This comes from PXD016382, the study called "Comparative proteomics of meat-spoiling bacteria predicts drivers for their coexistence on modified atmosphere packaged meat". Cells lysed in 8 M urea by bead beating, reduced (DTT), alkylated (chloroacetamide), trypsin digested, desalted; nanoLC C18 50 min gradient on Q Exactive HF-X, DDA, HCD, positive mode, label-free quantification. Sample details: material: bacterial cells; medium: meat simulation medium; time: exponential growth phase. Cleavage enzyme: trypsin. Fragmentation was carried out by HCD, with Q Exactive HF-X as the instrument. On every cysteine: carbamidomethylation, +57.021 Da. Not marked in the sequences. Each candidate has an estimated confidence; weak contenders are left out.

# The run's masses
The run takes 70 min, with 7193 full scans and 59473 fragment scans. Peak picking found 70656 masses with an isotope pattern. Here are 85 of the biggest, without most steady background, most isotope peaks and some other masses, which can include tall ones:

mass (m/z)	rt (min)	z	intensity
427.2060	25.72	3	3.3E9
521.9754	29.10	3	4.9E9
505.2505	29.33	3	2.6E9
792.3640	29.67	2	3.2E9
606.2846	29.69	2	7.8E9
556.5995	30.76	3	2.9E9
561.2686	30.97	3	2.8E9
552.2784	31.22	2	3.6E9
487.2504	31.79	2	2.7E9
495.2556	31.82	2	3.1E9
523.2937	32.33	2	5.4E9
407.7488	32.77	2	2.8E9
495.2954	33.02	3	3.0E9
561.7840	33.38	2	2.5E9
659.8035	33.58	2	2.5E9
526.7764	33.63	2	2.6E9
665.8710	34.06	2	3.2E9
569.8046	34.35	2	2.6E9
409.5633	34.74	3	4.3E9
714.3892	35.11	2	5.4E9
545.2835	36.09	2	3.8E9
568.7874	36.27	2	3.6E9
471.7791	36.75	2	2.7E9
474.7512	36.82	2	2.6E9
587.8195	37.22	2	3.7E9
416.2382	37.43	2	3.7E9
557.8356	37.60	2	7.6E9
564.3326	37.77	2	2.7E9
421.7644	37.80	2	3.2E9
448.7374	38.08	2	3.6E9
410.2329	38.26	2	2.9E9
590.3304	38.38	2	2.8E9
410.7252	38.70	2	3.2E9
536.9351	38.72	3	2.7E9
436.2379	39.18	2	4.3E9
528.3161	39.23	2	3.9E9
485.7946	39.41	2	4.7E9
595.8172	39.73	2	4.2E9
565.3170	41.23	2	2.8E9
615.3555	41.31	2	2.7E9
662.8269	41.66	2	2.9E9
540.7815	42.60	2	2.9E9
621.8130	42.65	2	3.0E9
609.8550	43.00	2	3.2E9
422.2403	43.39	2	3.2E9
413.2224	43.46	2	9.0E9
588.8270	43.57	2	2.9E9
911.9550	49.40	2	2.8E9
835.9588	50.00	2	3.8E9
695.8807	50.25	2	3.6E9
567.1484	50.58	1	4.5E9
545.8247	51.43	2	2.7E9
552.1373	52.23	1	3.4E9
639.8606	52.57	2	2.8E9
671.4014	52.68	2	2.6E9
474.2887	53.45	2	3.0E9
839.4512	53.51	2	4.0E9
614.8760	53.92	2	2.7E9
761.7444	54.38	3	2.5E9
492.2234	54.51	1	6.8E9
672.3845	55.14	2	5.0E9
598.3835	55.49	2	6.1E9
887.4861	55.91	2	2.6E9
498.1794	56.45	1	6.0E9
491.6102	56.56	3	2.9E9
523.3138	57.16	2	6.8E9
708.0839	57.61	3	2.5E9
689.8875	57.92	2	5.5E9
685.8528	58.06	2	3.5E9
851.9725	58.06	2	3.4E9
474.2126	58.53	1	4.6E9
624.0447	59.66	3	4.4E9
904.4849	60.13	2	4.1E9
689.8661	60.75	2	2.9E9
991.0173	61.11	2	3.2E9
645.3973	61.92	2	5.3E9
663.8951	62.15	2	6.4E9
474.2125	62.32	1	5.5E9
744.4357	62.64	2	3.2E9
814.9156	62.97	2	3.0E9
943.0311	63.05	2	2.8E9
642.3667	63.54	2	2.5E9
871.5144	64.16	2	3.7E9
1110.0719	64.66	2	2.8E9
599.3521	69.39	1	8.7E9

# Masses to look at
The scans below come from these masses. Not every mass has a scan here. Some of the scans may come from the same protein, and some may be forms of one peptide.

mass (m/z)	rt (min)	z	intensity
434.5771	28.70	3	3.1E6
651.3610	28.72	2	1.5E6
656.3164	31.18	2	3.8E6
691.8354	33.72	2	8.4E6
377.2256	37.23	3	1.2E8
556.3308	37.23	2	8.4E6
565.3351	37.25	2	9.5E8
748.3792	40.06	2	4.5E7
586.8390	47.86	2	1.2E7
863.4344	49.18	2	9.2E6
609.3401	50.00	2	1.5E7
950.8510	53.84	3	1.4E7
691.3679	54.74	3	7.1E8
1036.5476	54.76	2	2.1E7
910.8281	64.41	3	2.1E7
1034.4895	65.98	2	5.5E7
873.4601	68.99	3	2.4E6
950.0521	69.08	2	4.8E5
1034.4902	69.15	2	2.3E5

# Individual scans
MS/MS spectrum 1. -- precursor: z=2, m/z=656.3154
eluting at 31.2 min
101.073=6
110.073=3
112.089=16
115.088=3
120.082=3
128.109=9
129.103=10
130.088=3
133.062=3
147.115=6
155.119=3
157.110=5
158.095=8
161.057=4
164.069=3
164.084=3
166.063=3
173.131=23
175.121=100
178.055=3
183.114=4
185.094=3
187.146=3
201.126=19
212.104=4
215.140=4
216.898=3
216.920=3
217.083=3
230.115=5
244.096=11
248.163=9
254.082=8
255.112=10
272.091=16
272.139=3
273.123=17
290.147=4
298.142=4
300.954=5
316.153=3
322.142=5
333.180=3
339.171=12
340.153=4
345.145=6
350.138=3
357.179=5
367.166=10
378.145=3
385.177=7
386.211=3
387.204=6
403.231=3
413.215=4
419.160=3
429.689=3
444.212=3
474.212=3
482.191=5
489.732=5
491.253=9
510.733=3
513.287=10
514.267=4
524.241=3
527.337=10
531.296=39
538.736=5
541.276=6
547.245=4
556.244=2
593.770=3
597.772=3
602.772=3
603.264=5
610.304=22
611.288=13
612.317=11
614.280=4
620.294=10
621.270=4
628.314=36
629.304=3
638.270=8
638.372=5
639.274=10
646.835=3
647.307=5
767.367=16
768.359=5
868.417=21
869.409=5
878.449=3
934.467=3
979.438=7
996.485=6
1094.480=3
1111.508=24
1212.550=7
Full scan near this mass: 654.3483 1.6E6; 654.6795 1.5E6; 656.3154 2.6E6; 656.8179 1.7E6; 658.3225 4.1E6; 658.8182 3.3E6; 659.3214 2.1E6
Leading candidate: VTDQTFENETK (confidence 99%)
Labelled peaks:
- 1111.51: y9
- 173.13: a2
- 868.42: y7
- 201.13: b2
- 767.37: y6
- 620.29: y5
- 129.10: y1-H2O
- 491.25: y4
- 248.16: y2
- 1212.55: y10
- 979.44: y8-NH3
- 147.12: y1
- 345.15: internal TDQ
- 101.07: immonium Q
- 996.49: y8
- 489.73: y8-H2O++
- 603.26: y5-NH3
- 647.31: precursor-H2O++
- 183.11: b2-H2O
- 298.14: b3-H2O
- 547.25: y9-H2O++
- 316.15: b3
- 1094.48: y9-NH3
- 120.08: immonium F
- 444.21: b4
- 130.09: y1-NH3
- 597.77: y10-H2O++

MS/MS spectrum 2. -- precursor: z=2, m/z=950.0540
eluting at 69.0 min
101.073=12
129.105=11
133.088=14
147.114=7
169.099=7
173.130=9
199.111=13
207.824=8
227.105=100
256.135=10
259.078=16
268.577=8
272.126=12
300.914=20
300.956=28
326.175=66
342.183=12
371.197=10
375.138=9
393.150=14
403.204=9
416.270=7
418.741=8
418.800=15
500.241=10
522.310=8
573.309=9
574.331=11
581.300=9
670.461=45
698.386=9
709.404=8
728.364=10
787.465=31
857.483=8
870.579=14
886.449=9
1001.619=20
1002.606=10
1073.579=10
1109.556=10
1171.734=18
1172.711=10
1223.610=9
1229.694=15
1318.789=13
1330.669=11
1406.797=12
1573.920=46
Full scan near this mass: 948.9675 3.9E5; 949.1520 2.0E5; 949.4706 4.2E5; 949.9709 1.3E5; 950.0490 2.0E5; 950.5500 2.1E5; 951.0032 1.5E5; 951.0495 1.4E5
Leading candidate: PEVPASFGIMSIPTLLVK (confidence 90%)
Labelled peaks:
- 227.11: b2
- 326.18: b3
- 1573.92: y15
- 670.46: y6
- 787.47: y15++
- 1001.62: y9
- 1171.73: y11
- 870.58: y8
- 1318.79: y12
- 199.11: a2
- 129.11: y1-H2O
- 728.36: b7
- 256.14: internal PAS
- 573.31: internal PASFGI
- 581.30: b6
- 403.20: internal PASF
- 147.11: y1
- 169.10: internal PA

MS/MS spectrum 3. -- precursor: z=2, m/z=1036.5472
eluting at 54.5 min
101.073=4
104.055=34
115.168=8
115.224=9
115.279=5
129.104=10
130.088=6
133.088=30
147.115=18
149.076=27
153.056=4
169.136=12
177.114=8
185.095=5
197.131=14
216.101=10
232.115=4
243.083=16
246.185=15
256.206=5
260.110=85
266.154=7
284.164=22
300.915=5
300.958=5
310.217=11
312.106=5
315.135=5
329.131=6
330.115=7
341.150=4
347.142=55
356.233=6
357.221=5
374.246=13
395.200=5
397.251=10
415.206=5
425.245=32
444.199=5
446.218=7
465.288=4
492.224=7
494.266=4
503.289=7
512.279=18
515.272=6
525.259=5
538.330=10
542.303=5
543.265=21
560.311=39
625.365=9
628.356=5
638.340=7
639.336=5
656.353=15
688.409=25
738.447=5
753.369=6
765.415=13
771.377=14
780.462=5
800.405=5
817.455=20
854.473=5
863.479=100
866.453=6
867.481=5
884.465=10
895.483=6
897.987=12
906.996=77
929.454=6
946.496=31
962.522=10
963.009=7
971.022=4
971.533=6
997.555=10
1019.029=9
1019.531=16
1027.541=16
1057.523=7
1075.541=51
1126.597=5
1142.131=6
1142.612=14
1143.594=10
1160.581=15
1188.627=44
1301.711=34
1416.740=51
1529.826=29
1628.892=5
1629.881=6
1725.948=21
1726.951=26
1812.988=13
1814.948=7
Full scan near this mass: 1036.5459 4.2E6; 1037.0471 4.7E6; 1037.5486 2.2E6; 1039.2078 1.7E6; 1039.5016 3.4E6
Leading candidate: MQSPVLDLLEEEKGEQVK (confidence 99%)
Labelled peaks:
- 863.48: y15++
- 260.11: b2
- 907.00: y16++
- 347.14: b3
- 1075.54: y9
- 1416.74: y12
- 1188.63: y10
- 560.31: y5
- 104.06: immonium M
- 1301.71: y11
- 425.25: internal PVLD
- 946.50: y8
- 1529.83: y13
- 1726.95: y15 M+1
- 688.41: y6
- 284.16: internal SPV
- 1725.95: y15
- 543.27: b5
- 817.46: y7
- 147.12: y1
- 1027.54: precursor-H2O++
- 243.08: b2-NH3
- 656.35: b6
- 246.19: y2
- 771.38: b7
- 197.13: internal PV
- 374.25: y3
- 1812.99: y16
- 765.42: y13++
- 897.99: y16-H2O++
- 169.14: internal PV-CO
- 310.22: internal PVL
- 129.10: y1-H2O
- 397.25: internal SPVL
- 216.10: internal QS
- 884.47: b8
- 538.33: internal PVLDL
- 997.56: b9
- 638.34: b6-H2O
- 330.12: b3-NH3
- 266.15: internal SPV-H2O
- 503.29: y4
- 1057.52: y9-H2O
- 356.23: y3-H2O
- 753.37: b7-H2O
- 515.27: a5
- 329.13: b3-H2O
- 866.45: b8-H2O
- 130.09: y1-NH3
- 185.10: internal SP
- 854.47: y15-H2O++
- 628.36: a6
- 525.26: b5-H2O
- 1126.60: b10
- 357.22: y3-NH3
- 542.30: y5-H2O
- 444.20: b4
- 1628.89: y14
- 315.14: internal GEQ
- 101.07: immonium Q
- 971.02: y17++
- 232.12: a2

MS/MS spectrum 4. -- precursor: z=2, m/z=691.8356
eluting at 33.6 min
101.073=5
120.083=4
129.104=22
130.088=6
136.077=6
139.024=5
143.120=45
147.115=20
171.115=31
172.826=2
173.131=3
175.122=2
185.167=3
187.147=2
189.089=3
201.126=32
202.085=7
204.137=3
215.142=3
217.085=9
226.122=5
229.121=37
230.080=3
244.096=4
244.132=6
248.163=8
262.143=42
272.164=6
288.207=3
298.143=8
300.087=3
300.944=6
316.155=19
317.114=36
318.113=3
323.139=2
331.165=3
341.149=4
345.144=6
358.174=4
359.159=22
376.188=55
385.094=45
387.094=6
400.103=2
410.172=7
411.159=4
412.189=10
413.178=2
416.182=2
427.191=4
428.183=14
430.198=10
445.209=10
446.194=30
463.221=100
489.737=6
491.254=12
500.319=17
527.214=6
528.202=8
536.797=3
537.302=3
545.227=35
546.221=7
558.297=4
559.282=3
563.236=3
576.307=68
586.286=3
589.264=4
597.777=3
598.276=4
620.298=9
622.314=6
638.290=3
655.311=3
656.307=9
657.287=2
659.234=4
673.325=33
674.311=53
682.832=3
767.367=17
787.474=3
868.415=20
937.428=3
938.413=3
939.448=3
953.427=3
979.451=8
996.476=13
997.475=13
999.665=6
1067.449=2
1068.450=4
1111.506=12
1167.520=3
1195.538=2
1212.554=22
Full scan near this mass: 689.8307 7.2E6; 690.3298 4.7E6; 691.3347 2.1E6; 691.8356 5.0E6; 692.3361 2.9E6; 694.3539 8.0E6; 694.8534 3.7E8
Compared with scan 1, the neutral mass is about 71.04 Da heavier. Shared peaks include scan 1's y2, y4, y5, y6, y7, y8, y9 and y10. Moved by the same mass: scan 1's b2 to 272.16 (b3 here).
Leading candidate: AVTDQTFENETK (confidence 99%)
Labelled peaks:
- 143.12: a2
- 171.12: b2
- 446.19: internal TDQT
- 129.10: y1-H2O
- 1212.55: y10
- 147.12: y1
- 868.42: y7
- 316.16: internal VTD
- 767.37: y6
- 997.48: y8 M+1
- 996.48: y8
- 1111.51: y9
- 491.25: y4
- 620.30: y5
- 248.16: y2
- 979.45: y8-NH3
- 298.14: internal VTD-H2O
- 489.74: y8-H2O++
- 345.14: internal TDQ
- 130.09: y1-NH3
- 272.16: b3
- 101.07: immonium Q
- 598.28: y10-H2O++ M+1
- 120.08: immonium F
- 682.83: precursor-H2O++
- 597.78: y10-H2O++

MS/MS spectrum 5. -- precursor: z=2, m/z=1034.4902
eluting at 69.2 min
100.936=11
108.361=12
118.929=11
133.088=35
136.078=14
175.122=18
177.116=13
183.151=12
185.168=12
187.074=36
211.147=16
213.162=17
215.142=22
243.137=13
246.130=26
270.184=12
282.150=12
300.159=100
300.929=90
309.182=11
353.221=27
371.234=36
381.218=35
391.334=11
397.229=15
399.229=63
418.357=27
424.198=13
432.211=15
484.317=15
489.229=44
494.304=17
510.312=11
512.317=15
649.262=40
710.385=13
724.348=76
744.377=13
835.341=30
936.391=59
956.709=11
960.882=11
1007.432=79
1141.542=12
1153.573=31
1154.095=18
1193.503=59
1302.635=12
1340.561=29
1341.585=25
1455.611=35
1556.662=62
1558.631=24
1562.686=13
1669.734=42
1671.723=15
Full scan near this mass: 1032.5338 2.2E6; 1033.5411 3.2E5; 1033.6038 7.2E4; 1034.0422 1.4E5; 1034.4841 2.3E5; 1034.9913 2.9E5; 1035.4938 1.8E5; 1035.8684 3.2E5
Leading candidate: EGLVITDFWATWCGPCR (confidence 99%)
Labelled peaks:
- 300.16: b3
- 1007.43: y8
- 399.23: b4
- 1556.66: y12
- 936.39: y7
- 1193.50: y9
- 489.23: y4
- 1669.73: y13
- 649.26: y5
- 371.23: a4
- 187.07: b2
- 381.22: b4-H2O
- 1455.61: y11
- 835.34: y6
- 215.14: internal IT
- 175.12: y1
- 494.30: b5-H2O
- 213.16: internal LV
- 432.21: y3
- 484.32: a5
- 512.32: b5
- 710.39: b7-H2O
- 270.18: internal GLV
- 185.17: internal LV-CO
- 282.15: b3-H2O

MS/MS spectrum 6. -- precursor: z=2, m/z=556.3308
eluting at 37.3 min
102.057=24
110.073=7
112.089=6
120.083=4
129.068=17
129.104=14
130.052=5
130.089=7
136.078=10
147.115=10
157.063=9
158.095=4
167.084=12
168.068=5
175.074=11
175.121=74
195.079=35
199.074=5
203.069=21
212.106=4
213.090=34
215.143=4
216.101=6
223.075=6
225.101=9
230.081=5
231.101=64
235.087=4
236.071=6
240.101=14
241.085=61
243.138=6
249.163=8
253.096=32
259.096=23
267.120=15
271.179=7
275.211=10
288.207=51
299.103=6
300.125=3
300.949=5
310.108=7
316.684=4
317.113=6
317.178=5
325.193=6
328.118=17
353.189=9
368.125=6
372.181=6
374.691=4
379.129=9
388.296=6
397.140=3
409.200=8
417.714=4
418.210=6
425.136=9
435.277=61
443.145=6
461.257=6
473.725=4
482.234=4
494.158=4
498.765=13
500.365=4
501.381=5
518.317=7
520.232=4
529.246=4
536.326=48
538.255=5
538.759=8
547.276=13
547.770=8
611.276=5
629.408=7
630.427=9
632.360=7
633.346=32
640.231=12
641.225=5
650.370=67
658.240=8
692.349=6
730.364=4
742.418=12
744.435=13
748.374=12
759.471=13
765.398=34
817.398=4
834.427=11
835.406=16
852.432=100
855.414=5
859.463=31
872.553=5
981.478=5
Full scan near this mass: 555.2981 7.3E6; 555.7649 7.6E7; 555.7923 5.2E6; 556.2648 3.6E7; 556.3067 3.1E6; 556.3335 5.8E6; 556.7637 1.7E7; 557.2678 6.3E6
Leading candidate: (pyro)-EQLEEIIKK (confidence 35%)
Labelled peaks:
- 102.06: immonium E
- 129.10: y1-H2O
- 240.10: b2
- 759.47: y6
- 275.21: y2
- 147.12: y1
- 630.43: y5
- 353.19: b3
- 130.09: y1-NH3
- 223.08: b2-NH3
- 388.30: y3
- 325.19: a3
- 501.38: y4
- 872.55: y7
- 611.28: b5
- 482.23: b4
- 212.11: a2

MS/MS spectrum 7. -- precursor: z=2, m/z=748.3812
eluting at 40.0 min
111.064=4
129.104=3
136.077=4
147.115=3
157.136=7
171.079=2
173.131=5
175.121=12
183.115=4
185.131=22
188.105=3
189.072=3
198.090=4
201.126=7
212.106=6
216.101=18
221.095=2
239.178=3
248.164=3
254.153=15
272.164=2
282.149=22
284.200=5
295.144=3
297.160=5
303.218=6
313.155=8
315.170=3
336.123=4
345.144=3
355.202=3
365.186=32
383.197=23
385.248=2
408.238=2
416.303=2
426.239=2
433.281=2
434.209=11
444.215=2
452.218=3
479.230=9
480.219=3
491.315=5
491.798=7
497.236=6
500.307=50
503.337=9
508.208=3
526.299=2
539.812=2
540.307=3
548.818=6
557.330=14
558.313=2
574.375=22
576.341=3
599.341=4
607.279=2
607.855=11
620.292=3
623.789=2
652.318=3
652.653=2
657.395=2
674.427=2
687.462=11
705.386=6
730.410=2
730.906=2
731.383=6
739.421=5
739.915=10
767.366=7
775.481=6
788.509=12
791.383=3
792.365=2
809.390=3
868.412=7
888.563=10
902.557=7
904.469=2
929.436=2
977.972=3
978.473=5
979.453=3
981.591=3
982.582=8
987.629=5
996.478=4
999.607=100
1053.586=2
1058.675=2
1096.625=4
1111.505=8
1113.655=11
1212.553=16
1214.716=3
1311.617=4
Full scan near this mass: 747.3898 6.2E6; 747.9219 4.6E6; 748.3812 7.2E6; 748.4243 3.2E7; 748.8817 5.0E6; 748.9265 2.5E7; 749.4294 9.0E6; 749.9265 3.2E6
Against scan 4, this peptide measures about 113.09 Da heavier. The peaks in common include scan 4's y1, y2, y5, y6, y7, y8, y9 and y10. Shifted by that mass: that scan's b2 to 284.20 (b3 here), b3 to 385.25 (b4 here).
Leading candidate: LAVTDQTFENETK (confidence 90%)
Labelled peaks:
- 185.13: b2
- 1212.55: y10
- 1111.51: y9
- 157.14: a2
- 868.41: y7
- 767.37: y6
- 284.20: b3
- 978.47: y8-H2O
- 996.48: y8
- 1311.62: y11
- 129.10: y1-H2O
- 620.29: y5
- 147.12: y1
- 248.16: y2
- 979.45: y8-NH3
- 385.25: b4

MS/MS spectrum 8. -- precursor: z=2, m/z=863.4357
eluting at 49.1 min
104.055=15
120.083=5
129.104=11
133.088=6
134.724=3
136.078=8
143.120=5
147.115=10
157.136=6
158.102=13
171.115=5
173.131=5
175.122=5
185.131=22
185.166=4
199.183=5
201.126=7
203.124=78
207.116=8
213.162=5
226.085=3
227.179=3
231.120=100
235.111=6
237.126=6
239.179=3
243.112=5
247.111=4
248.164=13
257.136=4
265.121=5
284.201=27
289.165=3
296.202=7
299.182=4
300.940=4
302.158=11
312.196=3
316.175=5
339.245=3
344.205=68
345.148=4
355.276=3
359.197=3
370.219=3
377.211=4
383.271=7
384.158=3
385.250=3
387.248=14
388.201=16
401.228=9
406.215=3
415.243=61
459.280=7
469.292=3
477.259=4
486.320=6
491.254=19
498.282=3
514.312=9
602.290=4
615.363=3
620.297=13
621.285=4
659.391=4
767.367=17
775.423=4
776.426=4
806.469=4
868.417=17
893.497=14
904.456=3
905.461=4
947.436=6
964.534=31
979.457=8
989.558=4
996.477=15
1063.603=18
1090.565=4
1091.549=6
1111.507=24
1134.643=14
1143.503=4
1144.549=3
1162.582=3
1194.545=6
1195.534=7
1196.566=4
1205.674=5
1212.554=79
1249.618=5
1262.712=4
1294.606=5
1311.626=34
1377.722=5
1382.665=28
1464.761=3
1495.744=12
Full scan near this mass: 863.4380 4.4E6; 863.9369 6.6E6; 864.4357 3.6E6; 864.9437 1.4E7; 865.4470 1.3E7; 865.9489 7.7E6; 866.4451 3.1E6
Against scan 7, the neutral mass is about 230.11 Da heavier. Shared peaks include that scan's y2, y5, y6, y7, y8, y9, y10 and y11. Moved by the same mass: scan 7's b2 to 415.24 (b4 here), b3 to 514.31 (b5 here), b4 to 615.36 (b6 here).
Leading candidate: MVLAVTDQTFENETK (confidence 99%)
Labelled peaks:
- 231.12: b2
- 1212.55: y10
- 203.12: a2
- 344.21: b3
- 415.24: b4
- 1311.63: y11
- 1382.67: y12
- 284.20: internal VLA
- 1111.51: y9
- 185.13: internal LA
- 491.25: y4
- 868.42: y7
- 767.37: y6
- 104.06: immonium M
- 996.48: y8
- 387.25: a4
- 620.30: y5
- 248.16: y2
- 1495.74: y13
- 129.10: y1-H2O
- 147.12: y1
- 514.31: b5
- 979.46: y8-NH3
- 1195.53: y10-NH3
- 383.27: internal VLAV
- 201.13: internal VT
- 1194.55: y10-H2O
- 157.14: internal LA-CO
- 486.32: a5
- 213.16: internal VL
- 120.08: immonium F
- 171.12: internal AV
- 1294.61: y11-NH3
- 143.12: internal AV-CO
- 173.13: internal VT-CO
- 185.17: internal VL-CO
- 377.21: y3
- 602.29: y5-H2O
- 345.15: internal TDQ
- 385.25: internal LAVT
- 359.20: y3-H2O
- 615.36: b6

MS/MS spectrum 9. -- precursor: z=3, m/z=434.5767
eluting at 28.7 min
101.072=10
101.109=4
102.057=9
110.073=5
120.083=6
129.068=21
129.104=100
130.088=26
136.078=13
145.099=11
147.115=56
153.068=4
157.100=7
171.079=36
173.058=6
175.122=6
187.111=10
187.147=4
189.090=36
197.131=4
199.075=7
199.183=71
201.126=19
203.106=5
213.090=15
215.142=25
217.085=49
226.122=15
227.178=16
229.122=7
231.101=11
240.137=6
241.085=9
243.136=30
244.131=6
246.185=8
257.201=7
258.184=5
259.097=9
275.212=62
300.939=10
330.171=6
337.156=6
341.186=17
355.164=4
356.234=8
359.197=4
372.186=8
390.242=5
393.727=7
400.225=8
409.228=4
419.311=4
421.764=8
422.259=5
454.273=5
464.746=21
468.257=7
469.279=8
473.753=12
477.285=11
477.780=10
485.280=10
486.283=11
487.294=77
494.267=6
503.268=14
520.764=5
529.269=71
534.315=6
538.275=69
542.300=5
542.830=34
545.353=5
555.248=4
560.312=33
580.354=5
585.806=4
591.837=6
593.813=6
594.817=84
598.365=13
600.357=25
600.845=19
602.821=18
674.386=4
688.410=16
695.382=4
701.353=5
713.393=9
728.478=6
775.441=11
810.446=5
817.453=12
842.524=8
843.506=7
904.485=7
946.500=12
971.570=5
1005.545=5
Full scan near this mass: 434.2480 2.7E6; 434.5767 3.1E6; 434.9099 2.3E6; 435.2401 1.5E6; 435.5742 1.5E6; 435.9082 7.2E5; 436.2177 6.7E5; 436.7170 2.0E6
Compared with scan 3, the neutral mass is about 770.37 Da lighter. Recurring here: that scan's y1, y2, y5, y6, y7 and y8. Shifted by that mass: scan 3's b9 to 227.18 (b2 here).
Leading candidate: LLEEEKGEQVK (confidence 99%)
Labelled peaks:
- 129.10: y1-H2O
- 594.82: y10++
- 529.27: y9-H2O++
- 199.18: a2
- 538.28: y9++
- 147.12: y1
- 560.31: y5
- 130.09: y1-NH3
- 464.75: y8-H2O++
- 227.18: b2
- 688.41: y6
- 473.75: y8++
- 817.45: y7
- 946.50: y8
- 101.07: immonium Q
- 485.28: y4-H2O
- 102.06: immonium E
- 400.23: y7-H2O++
- 246.19: y2
- 356.23: y3-H2O
- 542.30: y5-H2O
- 101.11: immonium K
- 585.81: y10-H2O++
- 409.23: y7++

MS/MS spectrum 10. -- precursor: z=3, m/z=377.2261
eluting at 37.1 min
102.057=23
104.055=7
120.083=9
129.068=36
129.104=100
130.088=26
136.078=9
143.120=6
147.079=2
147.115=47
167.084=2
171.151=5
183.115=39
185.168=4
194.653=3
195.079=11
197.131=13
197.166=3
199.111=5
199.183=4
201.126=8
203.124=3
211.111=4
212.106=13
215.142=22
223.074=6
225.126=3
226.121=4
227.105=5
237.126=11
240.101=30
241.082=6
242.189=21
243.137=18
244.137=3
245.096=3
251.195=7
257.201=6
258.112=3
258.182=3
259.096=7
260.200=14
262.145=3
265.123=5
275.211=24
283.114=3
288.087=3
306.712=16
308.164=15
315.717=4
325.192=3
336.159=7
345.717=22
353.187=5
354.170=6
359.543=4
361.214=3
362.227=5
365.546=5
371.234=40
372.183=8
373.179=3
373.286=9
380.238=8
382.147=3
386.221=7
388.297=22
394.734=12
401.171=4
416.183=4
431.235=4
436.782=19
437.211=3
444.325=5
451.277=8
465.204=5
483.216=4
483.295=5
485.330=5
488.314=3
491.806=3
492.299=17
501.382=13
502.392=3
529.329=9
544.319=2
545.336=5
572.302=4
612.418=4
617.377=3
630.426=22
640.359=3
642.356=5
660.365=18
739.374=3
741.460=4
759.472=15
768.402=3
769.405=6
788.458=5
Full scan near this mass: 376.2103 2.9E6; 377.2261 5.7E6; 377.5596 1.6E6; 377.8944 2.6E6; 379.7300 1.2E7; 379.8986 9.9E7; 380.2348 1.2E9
Leading candidate: EQLEEIIKK (confidence 99%)
Labelled peaks:
- 129.10: y1-H2O
- 147.12: y1
- 371.23: y6-H2O++
- 240.10: b2-H2O
- 130.09: y1-NH3
- 275.21: y2
- 102.06: a1
- 630.43: y5
- 388.30: y3
- 436.78: y7++
- 492.30: y8-NH3++
- 306.71: y5-H2O++
- 759.47: y6
- 501.38: y4
- 372.18: internal LEE
- 380.24: y6++
- 251.20: y4++
- 241.08: b2-NH3
- 354.17: b3-NH3
- 257.20: y2-H2O
- 353.19: b3-H2O
- 741.46: y6-H2O
- 315.72: y5++
- 612.42: y5-H2O
- 483.22: b4-NH3
- 258.11: b2
- 258.18: y2-NH3
- 194.65: y3++
- 491.81: y8-H2O++

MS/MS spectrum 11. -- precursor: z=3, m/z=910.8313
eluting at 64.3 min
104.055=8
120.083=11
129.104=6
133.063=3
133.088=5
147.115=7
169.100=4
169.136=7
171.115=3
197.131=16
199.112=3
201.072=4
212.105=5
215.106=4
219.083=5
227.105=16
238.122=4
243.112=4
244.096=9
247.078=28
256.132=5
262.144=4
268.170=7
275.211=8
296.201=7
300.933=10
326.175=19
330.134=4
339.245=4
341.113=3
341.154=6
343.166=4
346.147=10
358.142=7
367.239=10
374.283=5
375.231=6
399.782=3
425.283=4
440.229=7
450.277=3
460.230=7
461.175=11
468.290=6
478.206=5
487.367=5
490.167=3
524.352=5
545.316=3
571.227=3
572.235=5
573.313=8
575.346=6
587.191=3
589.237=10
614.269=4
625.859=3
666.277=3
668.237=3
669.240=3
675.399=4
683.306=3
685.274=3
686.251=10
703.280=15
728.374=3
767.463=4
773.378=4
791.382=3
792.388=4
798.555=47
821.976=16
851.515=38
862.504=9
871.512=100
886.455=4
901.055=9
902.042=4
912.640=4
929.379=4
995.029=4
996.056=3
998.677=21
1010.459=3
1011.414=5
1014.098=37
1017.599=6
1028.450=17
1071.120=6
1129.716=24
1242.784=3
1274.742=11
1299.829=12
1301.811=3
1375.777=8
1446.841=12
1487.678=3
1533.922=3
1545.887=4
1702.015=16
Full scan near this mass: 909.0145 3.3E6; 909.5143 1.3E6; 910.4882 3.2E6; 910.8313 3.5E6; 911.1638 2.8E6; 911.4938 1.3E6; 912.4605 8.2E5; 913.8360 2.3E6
Leading candidate: MDVDQNPEVPASFGIMSIPTLLVKK at M+1 (confidence 99%)
Labelled peaks:
- 798.56: y7
- 851.52: y16++
- 1014.10: y19++
- 247.08: b2
- 1129.72: y10
- 998.68: y9
- 326.18: internal PEV
- 1028.45: b9
- 1702.02: y16
- 197.13: internal VP
- 227.11: internal PE
- 703.28: b6
- 1299.83: y12
- 120.08: immonium F
- 461.18: b4
- 686.25: b6-NH3
- 346.15: b3
- 589.24: b5
- 901.06: y17++
- 244.10: internal DQ
- 275.21: y2
- 573.31: internal PASFGI
- 104.06: immonium M
- 169.14: internal VP-CO
- 147.12: y1
- 268.17: internal VPA
- 358.14: internal DQN
- 129.10: y1-H2O
- 1071.12: y20++
- 256.13: internal PAS
- 212.11: internal NP
- 374.28: y3
- 1011.41: b9-NH3
- 572.24: b5-H2O M+1
- 487.37: y4
- 219.08: a2
- 524.35: internal PTLLV
- 330.13: internal DVD
- 238.12: internal PAS-H2O
- 929.38: b8
- 215.11: internal DV
- 343.17: internal VDQ
- 169.10: internal PA
- 425.28: internal IPTL
- 243.11: internal QN
- 767.46: y14++
- 1533.92: y14
- 571.23: b5-H2O
- 171.12: internal GI
- 399.78: y7++
- 1487.68: b14
- 199.11: internal PT
- 685.27: b6-H2O

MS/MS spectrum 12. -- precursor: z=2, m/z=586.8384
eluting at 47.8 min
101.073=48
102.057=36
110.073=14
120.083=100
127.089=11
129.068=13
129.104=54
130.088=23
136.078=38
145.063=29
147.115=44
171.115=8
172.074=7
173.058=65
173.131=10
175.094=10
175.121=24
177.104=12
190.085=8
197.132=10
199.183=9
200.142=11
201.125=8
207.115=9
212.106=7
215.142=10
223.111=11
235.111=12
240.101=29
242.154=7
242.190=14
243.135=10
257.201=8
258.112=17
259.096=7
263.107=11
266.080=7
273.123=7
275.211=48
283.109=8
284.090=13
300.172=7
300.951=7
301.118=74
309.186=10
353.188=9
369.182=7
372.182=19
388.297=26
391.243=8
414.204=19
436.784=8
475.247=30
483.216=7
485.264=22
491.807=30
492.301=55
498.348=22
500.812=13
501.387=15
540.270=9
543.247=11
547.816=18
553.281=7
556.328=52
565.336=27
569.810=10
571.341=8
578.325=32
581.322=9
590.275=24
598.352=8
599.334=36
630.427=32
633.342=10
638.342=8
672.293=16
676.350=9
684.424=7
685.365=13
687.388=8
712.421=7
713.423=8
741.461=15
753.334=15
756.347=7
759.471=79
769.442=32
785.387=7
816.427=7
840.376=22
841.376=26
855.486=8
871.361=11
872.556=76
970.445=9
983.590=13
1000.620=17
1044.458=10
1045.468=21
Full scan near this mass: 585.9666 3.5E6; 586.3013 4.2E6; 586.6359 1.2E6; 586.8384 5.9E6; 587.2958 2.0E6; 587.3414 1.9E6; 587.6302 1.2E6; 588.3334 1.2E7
Compared with scan 10, the neutral mass is about 43.01 Da heavier. The peaks in common include scan 10's y1, y2, y3, y4, y5, y6 and y7++. Shifted by that mass: scan 10's b2 to 301.12.
Leading candidate: (carb)-EQLEEIIKK (confidence 90%)
Labelled peaks:
- 759.47: y6
- 872.56: y7
- 301.12: b2
- 173.06: b1
- 492.30: y8-NH3++
- 129.10: y1-H2O
- 275.21: y2
- 101.07: immonium Q
- 147.12: y1
- 102.06: immonium E
- 578.33: precursor-NH3++
- 630.43: y5
- 491.81: y8-H2O++
- 145.06: a1
- 388.30: y3
- 130.09: y1-NH3
- 485.26: internal LEEI
- 372.18: internal LEE
- 414.20: b3
- 1000.62: y8
- 672.29: b5
- 501.39: y4
- 741.46: y6-H2O
- 983.59: y8-NH3
- 284.09: b2-NH3
- 500.81: y8++
- 543.25: b4
- 257.20: y2-H2O
- 283.11: b2-H2O
- 436.78: y7++
- 273.12: a2

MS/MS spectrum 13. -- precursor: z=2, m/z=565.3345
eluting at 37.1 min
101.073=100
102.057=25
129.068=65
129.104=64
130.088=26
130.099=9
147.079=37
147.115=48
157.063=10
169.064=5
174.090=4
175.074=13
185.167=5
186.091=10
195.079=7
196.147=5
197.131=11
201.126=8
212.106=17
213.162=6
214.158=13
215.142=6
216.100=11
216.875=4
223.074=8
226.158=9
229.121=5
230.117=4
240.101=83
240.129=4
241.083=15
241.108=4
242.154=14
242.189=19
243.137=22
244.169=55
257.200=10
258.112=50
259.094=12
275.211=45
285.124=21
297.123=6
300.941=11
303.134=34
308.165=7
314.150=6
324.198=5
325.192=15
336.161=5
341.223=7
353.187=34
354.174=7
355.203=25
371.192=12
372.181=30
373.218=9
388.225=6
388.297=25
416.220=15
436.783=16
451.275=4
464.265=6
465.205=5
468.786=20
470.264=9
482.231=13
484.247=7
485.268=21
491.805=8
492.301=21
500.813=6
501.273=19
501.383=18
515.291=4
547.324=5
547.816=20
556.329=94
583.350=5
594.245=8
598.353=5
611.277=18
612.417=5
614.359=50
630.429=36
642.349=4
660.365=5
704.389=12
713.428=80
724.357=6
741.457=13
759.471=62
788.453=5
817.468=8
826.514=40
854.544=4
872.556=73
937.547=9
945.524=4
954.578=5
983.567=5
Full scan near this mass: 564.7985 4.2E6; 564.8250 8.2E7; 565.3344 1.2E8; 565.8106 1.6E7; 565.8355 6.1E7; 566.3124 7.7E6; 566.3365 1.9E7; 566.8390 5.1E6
Same neutral mass as scan 10, in a different charge state and at about the same time. Shared peaks include scan 10's b2, y1, y2, y3, y4, y5, y6 and y7++.
Leading candidate: EQLEEIIKK (confidence 99%)
Labelled peaks:
- 101.07: immonium Q
- 556.33: precursor-H2O++
- 240.10: b2-H2O
- 872.56: y7
- 129.10: y1-H2O
- 759.47: y6
- 258.11: b2
- 147.12: y1
- 275.21: y2
- 630.43: y5
- 353.19: b3-H2O
- 372.18: internal LEE
- 130.09: y1-NH3
- 102.06: a1
- 388.30: y3
- 243.14: internal LE
- 492.30: y8-NH3++
- 485.27: internal LEEI
- 242.19: internal IK
- 501.38: y4
- 611.28: b5-H2O
- 436.78: y7++
- 241.08: b2-NH3
- 242.15: internal QL
- 482.23: b4-H2O
- 741.46: y6-H2O
- 214.16: internal QL-CO
- 259.09: internal EE
- 257.20: y2-H2O
- 491.81: y8-H2O++
- 354.17: b3-NH3
- 215.14: internal LE-CO
- 500.81: y8++
- 724.36: b6-H2O
- 612.42: y5-H2O
- 854.54: y7-H2O
- 230.12: a2
Probably mixed in: SSQIVLQEPK (2+), giving b2 175.07, y2 244.17, b3 303.13, b4 416.22, y4 501.27, b5 515.29, y5 614.36, y6 713.43, y7 826.51, y8 954.58

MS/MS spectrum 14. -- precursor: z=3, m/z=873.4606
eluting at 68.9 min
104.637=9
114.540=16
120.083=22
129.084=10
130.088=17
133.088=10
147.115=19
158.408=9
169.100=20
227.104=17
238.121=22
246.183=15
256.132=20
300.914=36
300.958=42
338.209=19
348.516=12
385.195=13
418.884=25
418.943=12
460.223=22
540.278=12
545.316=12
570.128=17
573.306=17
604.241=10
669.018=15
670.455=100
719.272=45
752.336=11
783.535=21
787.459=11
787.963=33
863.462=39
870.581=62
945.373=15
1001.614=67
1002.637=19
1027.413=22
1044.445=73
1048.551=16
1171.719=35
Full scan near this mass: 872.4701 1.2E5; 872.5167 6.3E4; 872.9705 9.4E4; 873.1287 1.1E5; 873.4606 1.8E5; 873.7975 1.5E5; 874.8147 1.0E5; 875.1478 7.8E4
Leading candidate: M(ox)DVDQNPEVPASFGIMSIPTLLVK at M+1 (confidence 90%)
Labelled peaks:
- 670.46: y6
- 1044.45: b9
- 1001.61: y9
- 870.58: y8
- 719.27: b6
- 1171.72: y11
- 787.96: y15++ M+1
- 238.12: internal PAS-H2O
- 460.22: internal PASFG
- 1027.41: b9-NH3
- 120.08: immonium F
- 783.54: y7
- 169.10: internal PA
- 256.13: internal PAS
- 147.12: y1
- 227.10: internal PE
- 130.09: y1-NH3
- 573.31: internal PASFGI
- 246.18: y2
- 945.37: b8
- 787.46: y15++

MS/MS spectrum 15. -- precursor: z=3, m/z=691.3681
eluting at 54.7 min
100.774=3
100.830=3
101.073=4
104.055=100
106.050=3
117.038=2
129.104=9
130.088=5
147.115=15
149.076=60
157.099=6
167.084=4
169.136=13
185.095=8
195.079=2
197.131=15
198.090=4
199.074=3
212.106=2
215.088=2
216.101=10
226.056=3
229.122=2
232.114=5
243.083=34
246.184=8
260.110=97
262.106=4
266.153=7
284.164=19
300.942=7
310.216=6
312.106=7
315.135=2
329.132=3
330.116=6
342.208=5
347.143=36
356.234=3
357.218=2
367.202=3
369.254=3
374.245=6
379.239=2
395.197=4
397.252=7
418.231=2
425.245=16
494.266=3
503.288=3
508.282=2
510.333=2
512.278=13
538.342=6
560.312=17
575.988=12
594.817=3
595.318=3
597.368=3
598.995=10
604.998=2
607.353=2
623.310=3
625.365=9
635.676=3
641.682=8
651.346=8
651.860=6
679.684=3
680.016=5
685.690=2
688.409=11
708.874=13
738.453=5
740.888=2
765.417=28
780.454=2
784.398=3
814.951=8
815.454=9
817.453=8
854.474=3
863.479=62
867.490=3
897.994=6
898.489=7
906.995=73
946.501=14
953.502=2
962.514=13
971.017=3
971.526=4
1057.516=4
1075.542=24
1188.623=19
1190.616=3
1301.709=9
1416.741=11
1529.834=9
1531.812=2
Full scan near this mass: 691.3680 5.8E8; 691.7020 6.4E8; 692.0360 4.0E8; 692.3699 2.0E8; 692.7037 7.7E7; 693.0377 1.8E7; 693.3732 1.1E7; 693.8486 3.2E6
Same neutral mass as scan 3, at another charge and at about the same time. The peaks in common include that scan's y10, y11, y12, y13, y13++, y15++, y16++ and y17++.
Leading candidate: MQSPVLDLLEEEKGEQVK (confidence 99%)
Labelled peaks:
- 104.06: immonium M
- 260.11: b2
- 907.00: y16++
- 863.48: y15++
- 347.14: b3
- 243.08: b2-NH3
- 765.42: y13++
- 1075.54: y9
- 284.16: internal SPV
- 1188.62: y10
- 560.31: y5
- 425.25: internal PVLD
- 197.13: internal PV
- 147.12: y1
- 946.50: y8
- 962.51: y17-NH3++
- 708.87: y12++
- 169.14: internal PV-CO
- 575.99: y15+++
- 1416.74: y12
- 688.41: y6
- 216.10: internal QS
- 815.45: y14++ M+1
- 1301.71: y11
- 1529.83: y13
- 129.10: y1-H2O
- 814.95: y14++
- 246.18: y2
- 817.45: y7
- 185.10: internal SP
- 898.49: y16-NH3++
- 397.25: internal SPVL
- 266.15: internal SPV-H2O
- 330.12: b3-NH3
- 157.10: internal SP-CO
- 897.99: y16-H2O++
- 374.25: y3
- 310.22: internal PVL
- 130.09: y1-NH3
- 232.11: a2
- 342.21: internal LDL
- 101.07: immonium Q
- 167.08: internal SP-H2O
- 971.53: y17++ M+1
- 198.09: internal QS-H2O
- 854.47: y15-H2O++
- 595.32: y10++ M+1
- 329.13: b3-H2O
- 594.82: y10++
- 503.29: y4
- 356.23: y3-H2O
- 971.02: y17++
- 357.22: y3-NH3
- 605.00: y16+++
- 315.14: internal GEQ
- 229.12: internal LD
- 685.69: precursor-NH3+++

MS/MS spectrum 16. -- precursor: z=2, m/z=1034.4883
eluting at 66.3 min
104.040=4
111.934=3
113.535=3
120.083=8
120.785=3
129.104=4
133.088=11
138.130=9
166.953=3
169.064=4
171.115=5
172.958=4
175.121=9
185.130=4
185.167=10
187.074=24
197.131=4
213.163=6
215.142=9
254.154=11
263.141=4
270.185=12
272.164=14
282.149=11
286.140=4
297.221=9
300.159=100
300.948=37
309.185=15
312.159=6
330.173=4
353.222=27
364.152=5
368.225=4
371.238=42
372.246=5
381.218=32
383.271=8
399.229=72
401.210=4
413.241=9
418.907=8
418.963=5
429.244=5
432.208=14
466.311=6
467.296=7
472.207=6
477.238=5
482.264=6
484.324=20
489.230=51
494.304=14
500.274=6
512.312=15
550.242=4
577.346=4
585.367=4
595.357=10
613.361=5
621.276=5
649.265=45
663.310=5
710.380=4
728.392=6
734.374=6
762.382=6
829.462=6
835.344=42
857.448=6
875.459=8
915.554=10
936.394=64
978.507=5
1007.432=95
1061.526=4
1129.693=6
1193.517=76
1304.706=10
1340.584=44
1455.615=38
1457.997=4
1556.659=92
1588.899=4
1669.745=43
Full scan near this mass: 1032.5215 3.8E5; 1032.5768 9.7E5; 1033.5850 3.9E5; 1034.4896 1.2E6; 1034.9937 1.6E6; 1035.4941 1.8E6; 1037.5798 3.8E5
The same precursor as scan 5, but 3 min earlier. The peaks in common include that scan's y5, y6, y7, y8, y9, y11, y12 and y13.
Leading candidate: EGLVITDFWATWCGPCR (confidence 99%)
Labelled peaks:
- 300.16: b3
- 1007.43: y8
- 1556.66: y12
- 1193.52: y9
- 399.23: b4
- 936.39: y7
- 489.23: y4
- 649.27: y5
- 1340.58: y10
- 1669.75: y13
- 835.34: y6
- 1455.62: y11
- 381.22: b4-H2O
- 187.07: b2
- 512.31: b5
- 272.16: a3
- 494.30: b5-H2O
- 432.21: y3
- 270.19: internal GLV
- 282.15: b3-H2O
- 595.36: b6-H2O
- 185.17: internal LV-CO
- 175.12: y1
- 215.14: internal IT
- 120.08: immonium F
- 875.46: b8
- 383.27: internal GLVI
- 728.39: b7
- 312.16: internal ITD-H2O
- 472.21: y4-NH3
- 213.16: internal LV
- 857.45: b8-H2O
- 613.36: b6
- 171.12: internal GL
- 364.15: internal TDF
- 477.24: internal ITDF
- 197.13: internal IT-H2O
- 710.38: b7-H2O
- 330.17: internal ITD
- 585.37: a6
- 169.06: b2-H2O

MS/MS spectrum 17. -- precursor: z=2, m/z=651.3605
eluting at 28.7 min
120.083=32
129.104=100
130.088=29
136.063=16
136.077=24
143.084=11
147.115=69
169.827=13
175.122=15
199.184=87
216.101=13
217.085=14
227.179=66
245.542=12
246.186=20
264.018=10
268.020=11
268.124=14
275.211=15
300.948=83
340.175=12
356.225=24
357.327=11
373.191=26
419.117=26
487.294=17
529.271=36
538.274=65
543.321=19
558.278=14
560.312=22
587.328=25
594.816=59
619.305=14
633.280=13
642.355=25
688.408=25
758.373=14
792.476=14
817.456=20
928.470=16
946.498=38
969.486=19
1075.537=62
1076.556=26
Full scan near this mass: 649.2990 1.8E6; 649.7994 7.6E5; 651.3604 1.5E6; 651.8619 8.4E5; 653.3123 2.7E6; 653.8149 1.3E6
The same neutral mass as scan 9, in a different charge state and at about the same time. Shared peaks include scan 9's y1, y2, y5, y6, y7, y8, y9++ and y10++.
Leading candidate: LLEEEKGEQVK (confidence 99%)
Labelled peaks:
- 129.10: y1-H2O
- 199.18: a2
- 147.12: y1
- 227.18: b2
- 538.27: y9++
- 1075.54: y9
- 594.82: y10++
- 946.50: y8
- 529.27: y9-H2O++
- 130.09: y1-NH3
- 688.41: y6
- 642.36: precursor-H2O++
- 356.23: b3
- 560.31: y5
- 246.19: y2
- 817.46: y7
- 928.47: b8

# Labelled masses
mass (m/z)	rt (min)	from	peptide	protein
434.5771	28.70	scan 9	LLEEEKGEQVK	trxA
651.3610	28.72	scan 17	LLEEEKGEQVK	trxA
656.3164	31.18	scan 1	VTDQTFENETK	trxA
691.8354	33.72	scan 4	AVTDQTFENETK	trxA
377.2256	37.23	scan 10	EQLEEIIKK	trxA
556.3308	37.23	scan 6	(pyro)-EQLEEIIKK (only a guess)	trxA, if the peptide is right
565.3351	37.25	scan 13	EQLEEIIKK	trxA
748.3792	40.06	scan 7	LAVTDQTFENETK	trxA
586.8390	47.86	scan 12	(carb)-EQLEEIIKK	trxA
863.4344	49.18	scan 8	MVLAVTDQTFENETK	trxA
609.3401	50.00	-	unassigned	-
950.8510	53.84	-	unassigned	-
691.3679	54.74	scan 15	MQSPVLDLLEEEKGEQVK	trxA
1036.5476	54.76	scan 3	MQSPVLDLLEEEKGEQVK	trxA
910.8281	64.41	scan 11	MDVDQNPEVPASFGIMSIPTLLVKK at M+1	trxA
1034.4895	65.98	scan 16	EGLVITDFWATWCGPCR	trxA
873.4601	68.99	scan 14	M(ox)DVDQNPEVPASFGIMSIPTLLVK at M+1	trxA
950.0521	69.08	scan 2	PEVPASFGIMSIPTLLVK	trxA
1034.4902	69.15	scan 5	EGLVITDFWATWCGPCR	trxA

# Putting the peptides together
- Scans 1, 2, 3, 4, 5, 7, 8, 9, 10, 11, 12, 13, 14, 15, 16 and 17: 11 peptides of Thioredoxin (trxA, A0A2R8A1R7). These scans cover residues 1-50, 54-78 and 93-101 of its 103 residues. Scan 6 may belong here too.